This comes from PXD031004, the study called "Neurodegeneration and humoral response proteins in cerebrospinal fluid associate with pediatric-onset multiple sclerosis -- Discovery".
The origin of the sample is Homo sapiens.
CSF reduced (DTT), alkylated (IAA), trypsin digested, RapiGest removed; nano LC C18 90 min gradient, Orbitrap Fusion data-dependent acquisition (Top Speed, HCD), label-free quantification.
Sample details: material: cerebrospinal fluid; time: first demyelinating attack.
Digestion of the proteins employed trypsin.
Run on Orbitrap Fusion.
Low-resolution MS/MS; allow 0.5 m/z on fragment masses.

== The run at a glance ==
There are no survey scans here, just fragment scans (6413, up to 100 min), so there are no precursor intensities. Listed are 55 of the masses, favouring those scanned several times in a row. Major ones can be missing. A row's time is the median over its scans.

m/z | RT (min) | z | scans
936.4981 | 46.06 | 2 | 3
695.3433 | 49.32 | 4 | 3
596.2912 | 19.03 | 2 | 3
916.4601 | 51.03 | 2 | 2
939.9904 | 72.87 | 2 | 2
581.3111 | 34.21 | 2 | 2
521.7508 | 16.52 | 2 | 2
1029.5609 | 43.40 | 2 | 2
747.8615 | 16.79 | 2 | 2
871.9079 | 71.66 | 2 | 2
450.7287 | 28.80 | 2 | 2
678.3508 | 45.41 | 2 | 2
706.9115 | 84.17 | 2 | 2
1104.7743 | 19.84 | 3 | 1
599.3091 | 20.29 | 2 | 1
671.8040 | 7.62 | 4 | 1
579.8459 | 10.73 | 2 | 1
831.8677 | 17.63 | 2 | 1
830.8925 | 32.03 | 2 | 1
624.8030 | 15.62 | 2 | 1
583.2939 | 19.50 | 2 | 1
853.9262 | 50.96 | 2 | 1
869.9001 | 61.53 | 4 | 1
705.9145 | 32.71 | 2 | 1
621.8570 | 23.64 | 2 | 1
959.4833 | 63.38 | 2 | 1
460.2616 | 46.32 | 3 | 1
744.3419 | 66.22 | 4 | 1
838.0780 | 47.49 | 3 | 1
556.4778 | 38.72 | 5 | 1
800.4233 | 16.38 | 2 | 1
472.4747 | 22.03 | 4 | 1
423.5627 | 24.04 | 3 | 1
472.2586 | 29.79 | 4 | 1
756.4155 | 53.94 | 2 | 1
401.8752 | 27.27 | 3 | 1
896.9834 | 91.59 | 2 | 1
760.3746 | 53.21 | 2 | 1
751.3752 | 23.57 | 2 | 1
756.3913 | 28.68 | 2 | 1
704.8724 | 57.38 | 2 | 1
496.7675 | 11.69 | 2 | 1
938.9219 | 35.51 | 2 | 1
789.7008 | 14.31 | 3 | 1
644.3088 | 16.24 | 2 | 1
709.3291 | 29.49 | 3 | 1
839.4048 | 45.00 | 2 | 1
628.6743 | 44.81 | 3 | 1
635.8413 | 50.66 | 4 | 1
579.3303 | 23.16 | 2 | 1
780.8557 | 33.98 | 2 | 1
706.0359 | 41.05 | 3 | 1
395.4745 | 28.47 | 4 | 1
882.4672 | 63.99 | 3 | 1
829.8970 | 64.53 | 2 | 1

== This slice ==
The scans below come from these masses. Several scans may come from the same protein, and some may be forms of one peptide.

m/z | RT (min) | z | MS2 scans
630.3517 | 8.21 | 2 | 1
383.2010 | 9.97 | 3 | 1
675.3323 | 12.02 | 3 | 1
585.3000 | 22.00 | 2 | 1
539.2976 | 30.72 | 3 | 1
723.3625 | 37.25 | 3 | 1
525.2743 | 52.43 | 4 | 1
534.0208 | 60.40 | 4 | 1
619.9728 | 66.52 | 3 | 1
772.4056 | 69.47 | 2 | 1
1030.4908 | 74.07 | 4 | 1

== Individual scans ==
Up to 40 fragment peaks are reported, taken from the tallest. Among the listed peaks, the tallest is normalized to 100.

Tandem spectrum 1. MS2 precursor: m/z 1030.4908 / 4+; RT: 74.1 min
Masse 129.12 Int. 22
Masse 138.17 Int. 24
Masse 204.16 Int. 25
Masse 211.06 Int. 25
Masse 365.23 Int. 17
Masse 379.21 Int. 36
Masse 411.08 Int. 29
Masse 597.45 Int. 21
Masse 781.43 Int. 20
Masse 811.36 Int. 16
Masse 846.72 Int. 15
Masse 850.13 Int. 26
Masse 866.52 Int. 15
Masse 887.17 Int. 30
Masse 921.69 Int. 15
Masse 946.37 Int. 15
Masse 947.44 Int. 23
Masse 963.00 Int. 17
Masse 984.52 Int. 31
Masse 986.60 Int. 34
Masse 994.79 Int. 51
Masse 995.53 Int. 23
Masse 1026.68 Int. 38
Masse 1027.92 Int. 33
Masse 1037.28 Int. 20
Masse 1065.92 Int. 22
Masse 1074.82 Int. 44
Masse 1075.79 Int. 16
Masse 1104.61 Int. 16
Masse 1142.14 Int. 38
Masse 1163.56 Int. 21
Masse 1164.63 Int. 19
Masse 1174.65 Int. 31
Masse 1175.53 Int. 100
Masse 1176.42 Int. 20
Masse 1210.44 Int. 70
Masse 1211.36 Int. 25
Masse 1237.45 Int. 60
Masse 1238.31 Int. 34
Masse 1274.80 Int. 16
Fragment annotation: 379.21 -> y3; 946.37 -> y17^2+; 994.79 -> y18^2+; 1074.82 -> y19^2+; 1174.65 -> y21^2+; 1210.44 -> y22^2+; 850.13 -> y23^3+; 411.08 -> b4; 597.45 -> b5; 811.36 -> b7; 986.60 -> b17^2+
Rank 1: GESHWVDDDC[+57.0215]EEIKAAEC[+57.0215]PAGFVRPPLIIFSVDGFR
Match probability: 90%
Alternative assignments: none
Source protein: Autotaxin (ENPP2, Q13822)

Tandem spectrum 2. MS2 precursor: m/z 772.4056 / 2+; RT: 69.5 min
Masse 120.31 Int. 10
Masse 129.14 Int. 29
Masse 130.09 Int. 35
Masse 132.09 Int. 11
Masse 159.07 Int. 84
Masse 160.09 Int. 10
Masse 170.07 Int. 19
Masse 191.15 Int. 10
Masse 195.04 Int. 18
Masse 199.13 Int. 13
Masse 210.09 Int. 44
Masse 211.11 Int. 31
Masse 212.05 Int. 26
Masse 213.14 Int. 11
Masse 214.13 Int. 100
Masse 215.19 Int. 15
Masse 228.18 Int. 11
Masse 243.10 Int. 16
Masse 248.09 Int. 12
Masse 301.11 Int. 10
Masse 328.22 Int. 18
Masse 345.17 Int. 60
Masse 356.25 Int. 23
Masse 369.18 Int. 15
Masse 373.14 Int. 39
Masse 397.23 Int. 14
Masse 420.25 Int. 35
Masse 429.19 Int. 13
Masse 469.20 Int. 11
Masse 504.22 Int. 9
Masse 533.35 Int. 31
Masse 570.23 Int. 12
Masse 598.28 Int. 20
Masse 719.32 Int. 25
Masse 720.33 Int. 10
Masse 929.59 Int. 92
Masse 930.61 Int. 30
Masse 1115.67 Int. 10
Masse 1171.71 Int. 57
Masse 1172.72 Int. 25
Fragment annotation: 248.09 -> y2; 420.25 -> y4; 533.35 -> y5; 719.32 -> y6; 929.59 -> y8; 1171.71 -> y11; 373.14 -> b2; 129.14 -> y1-18; 130.09 -> y1-17; 301.11 -> y3-18; 469.20 -> b4-18; 598.28 -> b5-17; 345.17 -> a2; 720.33 -> y6 M+1; 930.61 -> y8 M+1; 1172.72 -> y11 M+1
Rank 1: WWGGQPLWITATK
Match probability: 99%
Alternative assignments: none
Source protein: Autotaxin (ENPP2, Q13822)

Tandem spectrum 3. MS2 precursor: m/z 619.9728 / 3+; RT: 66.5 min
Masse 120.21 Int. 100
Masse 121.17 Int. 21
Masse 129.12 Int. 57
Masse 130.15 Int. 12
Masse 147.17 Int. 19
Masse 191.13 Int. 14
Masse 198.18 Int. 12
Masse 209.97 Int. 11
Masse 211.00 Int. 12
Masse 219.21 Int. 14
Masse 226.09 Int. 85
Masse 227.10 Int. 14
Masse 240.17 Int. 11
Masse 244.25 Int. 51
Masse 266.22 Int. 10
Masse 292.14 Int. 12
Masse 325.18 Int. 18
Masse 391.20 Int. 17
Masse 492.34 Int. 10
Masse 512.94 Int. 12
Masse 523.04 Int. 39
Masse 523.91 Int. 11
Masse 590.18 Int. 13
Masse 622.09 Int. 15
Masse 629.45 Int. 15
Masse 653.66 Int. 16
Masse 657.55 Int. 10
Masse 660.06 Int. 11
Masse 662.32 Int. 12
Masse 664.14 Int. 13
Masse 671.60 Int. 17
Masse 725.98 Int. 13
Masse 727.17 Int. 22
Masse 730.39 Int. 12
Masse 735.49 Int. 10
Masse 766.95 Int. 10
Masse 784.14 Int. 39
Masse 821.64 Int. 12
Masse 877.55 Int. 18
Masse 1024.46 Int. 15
Fragment annotation: 147.17 -> y1; 244.25 -> y2; 391.20 -> y3; 492.34 -> y4; 629.45 -> y5; 730.39 -> y6; 877.55 -> y7; 1024.46 -> y8; 512.94 -> y8^2+; 622.09 -> y10^2+; 671.60 -> y11^2+; 735.49 -> y12^2+; 784.14 -> y13^2+; 523.04 -> y13^3+; 292.14 -> b3; 129.12 -> y1-18; 226.09 -> y2-18; 120.21 -> immonium F
Rank 1: SGFPQVSMFFTHTFPK
Match probability: 99%
Alternative assignments: none
Source protein: Histidine-rich glycoprotein (HRG, P04196)

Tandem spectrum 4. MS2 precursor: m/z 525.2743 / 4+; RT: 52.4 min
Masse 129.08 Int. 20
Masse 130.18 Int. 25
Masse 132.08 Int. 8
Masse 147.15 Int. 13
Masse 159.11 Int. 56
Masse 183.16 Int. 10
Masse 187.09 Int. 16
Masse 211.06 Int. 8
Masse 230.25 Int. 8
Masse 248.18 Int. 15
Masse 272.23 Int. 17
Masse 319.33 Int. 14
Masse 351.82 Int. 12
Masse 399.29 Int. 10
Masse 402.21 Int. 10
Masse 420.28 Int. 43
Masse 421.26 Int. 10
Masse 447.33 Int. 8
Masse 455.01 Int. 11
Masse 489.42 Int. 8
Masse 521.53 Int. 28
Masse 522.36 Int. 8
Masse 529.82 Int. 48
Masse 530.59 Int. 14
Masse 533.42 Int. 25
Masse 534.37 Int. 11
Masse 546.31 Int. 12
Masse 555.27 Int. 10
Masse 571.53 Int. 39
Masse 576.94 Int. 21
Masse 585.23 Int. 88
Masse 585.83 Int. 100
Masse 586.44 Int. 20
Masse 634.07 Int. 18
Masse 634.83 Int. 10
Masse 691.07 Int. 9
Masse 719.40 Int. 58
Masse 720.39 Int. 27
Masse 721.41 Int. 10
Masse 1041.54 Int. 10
Relative to scan 2, this peptide measures about 554.27 Da heavier. Shared peaks include that scan's y2, y4, y5 and y6.
Fragment annotation: 147.15 -> y1; 248.18 -> y2; 319.33 -> y3; 420.28 -> y4; 533.42 -> y5; 719.40 -> y6; 399.29 -> b3; 555.27 -> b4; 1041.54 -> b8; 521.53 -> b8^2+; 585.23 -> b9^2+; 634.07 -> b10^2+; 129.08 -> y1-18; 130.18 -> y1-17; 230.25 -> y2-18; 402.21 -> y4-18; 159.11 -> immonium W; 421.26 -> y4 M+1; 534.37 -> y5 M+1; 720.39 -> y6 M+1
Rank 1: FNHRWWGGQPLWITATK
Match probability: 99%
Alternative assignments: none
Source protein: Autotaxin (ENPP2, Q13822)

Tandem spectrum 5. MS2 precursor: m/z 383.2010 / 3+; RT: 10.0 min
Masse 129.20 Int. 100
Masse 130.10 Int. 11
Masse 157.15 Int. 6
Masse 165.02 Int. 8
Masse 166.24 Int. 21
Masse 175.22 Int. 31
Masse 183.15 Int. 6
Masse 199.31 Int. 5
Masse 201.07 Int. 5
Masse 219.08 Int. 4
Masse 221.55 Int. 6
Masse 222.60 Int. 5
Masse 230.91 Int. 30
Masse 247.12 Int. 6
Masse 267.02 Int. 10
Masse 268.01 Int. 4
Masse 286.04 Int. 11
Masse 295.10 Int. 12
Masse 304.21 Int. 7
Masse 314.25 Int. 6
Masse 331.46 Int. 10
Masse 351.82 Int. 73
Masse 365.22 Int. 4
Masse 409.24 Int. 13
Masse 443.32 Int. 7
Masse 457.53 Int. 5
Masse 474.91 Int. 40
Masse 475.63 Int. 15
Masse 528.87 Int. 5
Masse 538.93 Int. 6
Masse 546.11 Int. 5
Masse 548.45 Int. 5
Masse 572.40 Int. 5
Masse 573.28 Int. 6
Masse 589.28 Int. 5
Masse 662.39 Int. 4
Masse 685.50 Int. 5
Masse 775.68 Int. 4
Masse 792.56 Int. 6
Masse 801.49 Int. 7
Fragment annotation: 175.22 -> y1; 230.91 -> y3^2+; 295.10 -> y4^2+; 351.82 -> y5^2+; 474.91 -> y7^2+; 538.93 -> y8^2+; 166.24 -> b3^2+ or y2^2+; 331.46 -> y2 or b3; 409.24 -> y6^2+ or b7^2+
Rank 1: AKMDLEERR
Match probability: 99%
Alternative assignments: none
Source protein: Amyloid beta precursor like protein 1 (APLP1, P51693)

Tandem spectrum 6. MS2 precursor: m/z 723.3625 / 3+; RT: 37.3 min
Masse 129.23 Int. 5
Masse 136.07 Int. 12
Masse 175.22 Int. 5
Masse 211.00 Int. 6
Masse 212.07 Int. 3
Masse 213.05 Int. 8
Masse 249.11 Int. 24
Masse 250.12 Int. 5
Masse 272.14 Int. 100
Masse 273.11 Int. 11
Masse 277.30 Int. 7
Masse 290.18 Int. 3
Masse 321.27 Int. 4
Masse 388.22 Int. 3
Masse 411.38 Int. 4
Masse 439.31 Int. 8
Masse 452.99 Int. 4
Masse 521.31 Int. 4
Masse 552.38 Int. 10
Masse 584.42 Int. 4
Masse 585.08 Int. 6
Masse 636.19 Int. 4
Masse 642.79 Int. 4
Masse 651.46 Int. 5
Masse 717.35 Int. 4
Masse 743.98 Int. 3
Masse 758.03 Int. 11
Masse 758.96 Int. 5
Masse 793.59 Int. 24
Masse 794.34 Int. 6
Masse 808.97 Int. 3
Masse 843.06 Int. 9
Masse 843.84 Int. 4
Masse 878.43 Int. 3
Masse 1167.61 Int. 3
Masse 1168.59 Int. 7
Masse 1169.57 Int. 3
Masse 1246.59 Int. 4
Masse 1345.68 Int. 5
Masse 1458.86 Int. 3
Fragment annotation: 175.22 -> y1; 272.14 -> y2; 808.97 -> y14^2+; 439.31 -> b4; 552.38 -> b5; 651.46 -> b6; 758.03 -> b13^2+; 793.59 -> b14^2+; 843.06 -> b15^2+; 411.38 -> a4; 136.07 -> immonium Y
Rank 1: VAMHLVC[+57.0215]PSRYEAAVPDPR
Match probability: 90%
Alternative assignments: none
Source protein: Beta-1,4-glucuronyltransferase 1 (B4GAT1, O43505)

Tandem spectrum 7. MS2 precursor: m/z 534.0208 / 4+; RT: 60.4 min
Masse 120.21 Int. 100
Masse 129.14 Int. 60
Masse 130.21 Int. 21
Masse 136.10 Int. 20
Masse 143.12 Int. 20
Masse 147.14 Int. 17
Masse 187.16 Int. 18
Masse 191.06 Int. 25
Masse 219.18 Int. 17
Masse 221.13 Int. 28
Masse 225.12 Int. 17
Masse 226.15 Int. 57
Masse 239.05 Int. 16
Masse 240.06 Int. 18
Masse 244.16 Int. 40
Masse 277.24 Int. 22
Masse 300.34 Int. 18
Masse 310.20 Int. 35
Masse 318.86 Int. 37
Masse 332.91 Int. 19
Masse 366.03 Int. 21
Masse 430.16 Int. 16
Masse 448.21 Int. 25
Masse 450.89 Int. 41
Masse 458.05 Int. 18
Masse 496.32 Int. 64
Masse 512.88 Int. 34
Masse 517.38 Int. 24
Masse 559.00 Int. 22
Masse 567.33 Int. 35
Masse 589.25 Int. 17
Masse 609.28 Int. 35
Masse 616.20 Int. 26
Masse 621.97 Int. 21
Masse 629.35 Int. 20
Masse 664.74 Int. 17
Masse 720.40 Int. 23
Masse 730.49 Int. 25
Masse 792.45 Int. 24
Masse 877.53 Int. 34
Against scan 3, the neutral mass is about 275.16 Da heavier. Shared peaks include scan 3's y1, y2, y5, y6, y7, y8^2+ and y10^2+. Shifted by that mass: that scan's b3 to 567.33 (b5 here).
Fragment annotation: 147.14 -> y1; 244.16 -> y2; 629.35 -> y5; 730.49 -> y6; 366.03 -> y6^2+; 877.53 -> y7; 512.88 -> y8^2+; 621.97 -> y10^2+; 448.21 -> y11^3+; 567.33 -> b5; 332.91 -> b6^2+; 792.45 -> b7; 129.14 -> y1-18; 226.15 -> y2-18; 120.21 -> immonium F
Rank 1: FKSGFPQVSMFFTHTFPK
Match probability: 99%
Alternative assignments: none
Source protein: Histidine-rich glycoprotein (HRG, P04196)

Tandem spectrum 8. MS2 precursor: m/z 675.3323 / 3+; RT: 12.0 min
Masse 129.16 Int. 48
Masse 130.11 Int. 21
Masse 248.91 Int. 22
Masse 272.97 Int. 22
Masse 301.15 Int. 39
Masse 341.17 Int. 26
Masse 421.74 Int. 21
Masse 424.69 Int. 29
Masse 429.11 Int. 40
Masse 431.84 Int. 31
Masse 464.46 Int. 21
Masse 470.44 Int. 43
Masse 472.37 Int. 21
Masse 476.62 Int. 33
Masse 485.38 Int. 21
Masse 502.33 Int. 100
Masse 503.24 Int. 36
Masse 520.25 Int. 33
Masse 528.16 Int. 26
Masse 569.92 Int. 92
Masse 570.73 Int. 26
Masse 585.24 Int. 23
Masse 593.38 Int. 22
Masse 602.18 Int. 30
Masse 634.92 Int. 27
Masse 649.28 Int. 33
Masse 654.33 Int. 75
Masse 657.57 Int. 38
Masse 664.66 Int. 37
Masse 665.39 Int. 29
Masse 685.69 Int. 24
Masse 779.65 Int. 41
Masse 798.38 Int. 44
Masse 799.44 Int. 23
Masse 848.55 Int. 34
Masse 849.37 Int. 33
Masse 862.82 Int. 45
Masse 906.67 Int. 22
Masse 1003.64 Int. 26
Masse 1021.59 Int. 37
Fragment annotation: 649.28 -> y5; 1003.64 -> y8; 502.33 -> y8^2+; 798.38 -> y14^2+; 862.82 -> y15^2+; 301.15 -> b2; 429.11 -> b3; 665.39 -> b5; 1021.59 -> b9; 272.97 -> a2; 906.67 -> b8 or y7
Rank 1: HYQHVAAVDPEKAQQM[+15.9949]R
Match probability: 90%
Alternative assignments: none
Source protein: Amyloid beta precursor like protein 1 (APLP1, P51693)

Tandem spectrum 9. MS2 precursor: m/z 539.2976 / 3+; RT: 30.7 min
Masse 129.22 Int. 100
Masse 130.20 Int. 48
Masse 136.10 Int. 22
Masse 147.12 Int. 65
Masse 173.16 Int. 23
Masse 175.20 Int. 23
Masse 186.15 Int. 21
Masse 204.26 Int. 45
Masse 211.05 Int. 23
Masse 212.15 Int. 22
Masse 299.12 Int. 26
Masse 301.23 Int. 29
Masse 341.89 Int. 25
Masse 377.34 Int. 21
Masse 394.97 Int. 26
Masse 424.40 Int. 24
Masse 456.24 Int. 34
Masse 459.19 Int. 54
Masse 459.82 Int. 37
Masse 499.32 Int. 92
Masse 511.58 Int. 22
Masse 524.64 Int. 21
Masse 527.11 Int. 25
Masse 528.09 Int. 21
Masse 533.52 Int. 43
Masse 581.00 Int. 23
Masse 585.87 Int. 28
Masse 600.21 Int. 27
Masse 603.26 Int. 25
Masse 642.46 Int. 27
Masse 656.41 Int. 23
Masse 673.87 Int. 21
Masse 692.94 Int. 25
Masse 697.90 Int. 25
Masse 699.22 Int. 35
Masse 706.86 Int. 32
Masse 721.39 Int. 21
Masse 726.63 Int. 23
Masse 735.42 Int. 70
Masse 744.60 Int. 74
Fragment annotation: 147.12 -> y1; 204.26 -> y2; 459.19 -> y8^2+; 581.00 -> y10^2+; 673.87 -> y12^2+; 456.24 -> b4; 699.22 -> b6; 600.21 -> b10^2+; 656.41 -> b11^2+; 706.86 -> b12^2+; 735.42 -> b13^2+; 129.22 -> y1-18; 186.15 -> y2-18; 697.90 -> b12-18^2+; 533.52 -> p-18^3+
Rank 1: IRADQDTIRELTGK
Match probability: 99%
Alternative assignments: none
Source protein: Neuronal pentraxin receptor (NPTXR, O95502)

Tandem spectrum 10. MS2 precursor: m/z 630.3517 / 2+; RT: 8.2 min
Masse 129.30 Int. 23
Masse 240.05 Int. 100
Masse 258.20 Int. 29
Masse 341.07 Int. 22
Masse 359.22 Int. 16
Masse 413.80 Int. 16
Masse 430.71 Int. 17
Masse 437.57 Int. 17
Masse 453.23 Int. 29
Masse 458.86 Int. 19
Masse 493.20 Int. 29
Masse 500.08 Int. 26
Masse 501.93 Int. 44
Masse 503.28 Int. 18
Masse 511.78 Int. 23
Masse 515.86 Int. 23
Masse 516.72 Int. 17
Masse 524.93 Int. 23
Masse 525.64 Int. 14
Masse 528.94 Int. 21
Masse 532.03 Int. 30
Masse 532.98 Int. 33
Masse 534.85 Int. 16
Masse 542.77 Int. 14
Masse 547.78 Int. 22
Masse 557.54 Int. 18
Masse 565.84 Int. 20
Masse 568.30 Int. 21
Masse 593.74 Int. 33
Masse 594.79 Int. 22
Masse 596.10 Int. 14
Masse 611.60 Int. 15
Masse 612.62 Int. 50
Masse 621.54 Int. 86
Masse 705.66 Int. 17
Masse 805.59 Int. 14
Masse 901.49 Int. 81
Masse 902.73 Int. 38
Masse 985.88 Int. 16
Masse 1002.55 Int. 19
Fragment annotation: 901.49 -> y7; 1002.55 -> y8; 501.93 -> y8^2+; 359.22 -> b3; 240.05 -> b2-18; 341.07 -> b3-18; 258.20 -> b2 or y2-17; 557.54 -> b9^2+ or y9-18^2+; 621.54 -> p-18^2+
Rank 1: QETLRDLEKK
Match probability: 95%
Alternative assignments: none
Source protein: Dynein regulatory complex subunit 7 (DRC7, Q8IY82)

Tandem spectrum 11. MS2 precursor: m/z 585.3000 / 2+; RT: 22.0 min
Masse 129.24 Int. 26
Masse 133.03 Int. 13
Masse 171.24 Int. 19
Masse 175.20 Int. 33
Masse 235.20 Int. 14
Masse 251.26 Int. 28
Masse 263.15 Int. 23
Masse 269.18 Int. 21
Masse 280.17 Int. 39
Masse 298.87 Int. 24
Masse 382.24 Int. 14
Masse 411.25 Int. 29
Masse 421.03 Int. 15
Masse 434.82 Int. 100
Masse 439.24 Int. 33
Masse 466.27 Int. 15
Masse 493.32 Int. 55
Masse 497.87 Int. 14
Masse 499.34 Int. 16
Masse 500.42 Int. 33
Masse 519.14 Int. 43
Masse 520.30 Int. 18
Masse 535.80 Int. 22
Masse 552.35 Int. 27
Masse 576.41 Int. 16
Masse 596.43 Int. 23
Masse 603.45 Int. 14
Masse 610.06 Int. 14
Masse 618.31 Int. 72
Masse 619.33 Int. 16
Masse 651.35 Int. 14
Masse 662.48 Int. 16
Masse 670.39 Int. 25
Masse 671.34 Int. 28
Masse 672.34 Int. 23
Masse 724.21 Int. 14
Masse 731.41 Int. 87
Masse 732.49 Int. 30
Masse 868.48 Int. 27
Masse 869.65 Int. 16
Relative to scan 6, this peptide measures about 998.48 Da lighter. The peaks in common include that scan's b4, b5, b6 and y1.
Fragment annotation: 175.20 -> y1; 519.14 -> y4; 618.31 -> y5; 731.41 -> y6; 868.48 -> y7; 434.82 -> y7^2+; 500.42 -> y8^2+; 535.80 -> y9^2+; 171.24 -> b2; 439.24 -> b4; 552.35 -> b5; 651.35 -> b6; 411.25 -> a4; 576.41 -> p-18^2+; 520.30 -> y4 M+1; 619.33 -> y5 M+1; 732.49 -> y6 M+1; 869.65 -> y7 M+1
Rank 1: VAMHLVC[+57.0215]PSR
Match probability: 99%
Alternative assignments: none
Source protein: Beta-1,4-glucuronyltransferase 1 (B4GAT1, O43505)

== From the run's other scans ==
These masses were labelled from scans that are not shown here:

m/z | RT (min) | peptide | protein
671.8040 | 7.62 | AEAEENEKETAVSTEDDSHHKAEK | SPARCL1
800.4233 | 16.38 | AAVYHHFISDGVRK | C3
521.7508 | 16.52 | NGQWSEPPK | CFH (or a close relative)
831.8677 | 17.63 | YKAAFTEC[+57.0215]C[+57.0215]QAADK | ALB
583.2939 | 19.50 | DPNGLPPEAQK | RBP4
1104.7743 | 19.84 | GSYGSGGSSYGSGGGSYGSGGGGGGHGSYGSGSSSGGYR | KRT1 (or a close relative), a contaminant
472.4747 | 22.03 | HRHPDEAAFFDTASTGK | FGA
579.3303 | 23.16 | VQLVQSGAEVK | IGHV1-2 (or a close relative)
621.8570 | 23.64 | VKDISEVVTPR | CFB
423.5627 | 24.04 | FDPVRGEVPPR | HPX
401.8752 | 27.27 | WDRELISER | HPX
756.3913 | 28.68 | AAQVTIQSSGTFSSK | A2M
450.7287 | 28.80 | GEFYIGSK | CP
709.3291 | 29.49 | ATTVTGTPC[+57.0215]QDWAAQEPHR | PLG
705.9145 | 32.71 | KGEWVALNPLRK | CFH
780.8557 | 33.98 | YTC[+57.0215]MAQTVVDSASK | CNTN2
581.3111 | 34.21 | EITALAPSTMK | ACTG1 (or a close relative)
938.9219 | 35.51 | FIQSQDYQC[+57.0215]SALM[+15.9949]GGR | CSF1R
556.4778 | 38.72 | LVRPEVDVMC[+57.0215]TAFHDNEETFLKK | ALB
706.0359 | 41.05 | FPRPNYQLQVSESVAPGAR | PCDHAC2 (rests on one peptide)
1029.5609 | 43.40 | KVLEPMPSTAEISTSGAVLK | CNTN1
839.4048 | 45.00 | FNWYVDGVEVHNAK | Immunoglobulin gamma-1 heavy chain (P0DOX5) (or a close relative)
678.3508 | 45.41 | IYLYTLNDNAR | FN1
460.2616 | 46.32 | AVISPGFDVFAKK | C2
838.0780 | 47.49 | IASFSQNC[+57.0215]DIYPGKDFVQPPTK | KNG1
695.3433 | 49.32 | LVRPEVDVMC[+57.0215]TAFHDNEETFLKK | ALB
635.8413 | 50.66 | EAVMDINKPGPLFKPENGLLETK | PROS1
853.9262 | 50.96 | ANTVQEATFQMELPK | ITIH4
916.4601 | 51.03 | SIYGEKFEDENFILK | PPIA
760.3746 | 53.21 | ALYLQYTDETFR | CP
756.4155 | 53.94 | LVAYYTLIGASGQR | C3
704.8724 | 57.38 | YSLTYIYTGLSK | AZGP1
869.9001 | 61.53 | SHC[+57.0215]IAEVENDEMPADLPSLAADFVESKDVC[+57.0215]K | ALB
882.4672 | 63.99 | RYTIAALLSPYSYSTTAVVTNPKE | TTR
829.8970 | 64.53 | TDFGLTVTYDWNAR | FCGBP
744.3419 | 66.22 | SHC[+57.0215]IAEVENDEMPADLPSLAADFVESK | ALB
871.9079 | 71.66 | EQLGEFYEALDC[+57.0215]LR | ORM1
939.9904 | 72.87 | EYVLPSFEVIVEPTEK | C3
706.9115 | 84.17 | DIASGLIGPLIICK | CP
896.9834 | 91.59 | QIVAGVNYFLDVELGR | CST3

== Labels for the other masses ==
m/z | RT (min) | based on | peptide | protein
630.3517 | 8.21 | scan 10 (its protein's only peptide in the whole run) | QETLRDLEKK | DRC7 (rests on one peptide)
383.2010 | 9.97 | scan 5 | AKMDLEERR | APLP1
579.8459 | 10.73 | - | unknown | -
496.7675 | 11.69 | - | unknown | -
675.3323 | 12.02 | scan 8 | HYQHVAAVDPEKAQQM[+15.9949]R | APLP1
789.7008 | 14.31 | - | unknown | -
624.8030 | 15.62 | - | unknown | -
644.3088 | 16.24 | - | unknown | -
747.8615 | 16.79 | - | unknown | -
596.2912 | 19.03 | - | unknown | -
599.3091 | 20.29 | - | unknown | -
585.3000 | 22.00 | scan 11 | VAMHLVC[+57.0215]PSR | B4GAT1
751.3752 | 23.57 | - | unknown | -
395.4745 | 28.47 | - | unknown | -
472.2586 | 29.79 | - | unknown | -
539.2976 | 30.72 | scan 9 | IRADQDTIRELTGK | NPTXR
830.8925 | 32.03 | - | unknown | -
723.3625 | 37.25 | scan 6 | VAMHLVC[+57.0215]PSRYEAAVPDPR | B4GAT1
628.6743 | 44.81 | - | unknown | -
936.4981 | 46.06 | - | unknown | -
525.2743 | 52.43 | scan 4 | FNHRWWGGQPLWITATK | ENPP2
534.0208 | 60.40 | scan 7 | FKSGFPQVSMFFTHTFPK | HRG
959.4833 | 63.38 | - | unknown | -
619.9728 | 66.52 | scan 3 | SGFPQVSMFFTHTFPK | HRG
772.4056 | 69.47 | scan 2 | WWGGQPLWITATK | ENPP2
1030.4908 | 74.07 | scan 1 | GESHWVDDDC[+57.0215]EEIKAAEC[+57.0215]PAGFVRPPLIIFSVDGFR | ENPP2

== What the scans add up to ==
- Scans 1, 2 and 4: 3 peptides of Autotaxin (ENPP2, Q13822). These scans cover residues 140-175 and 250-266 of its 863 residues.
- Scans 3 and 7: 2 peptides of Histidine-rich glycoprotein (HRG, P04196). These scans cover residues 508-525 of its 525 residues.
- Scans 5 and 8: 2 peptides of Amyloid beta precursor like protein 1 (APLP1, P51693). These scans cover residues 313-321 and 430-446 of its 650 residues.
- Scans 6 and 11: 2 peptides of Beta-1,4-glucuronyltransferase 1 (B4GAT1, O43505). These scans cover residues 153-171 of its 415 residues.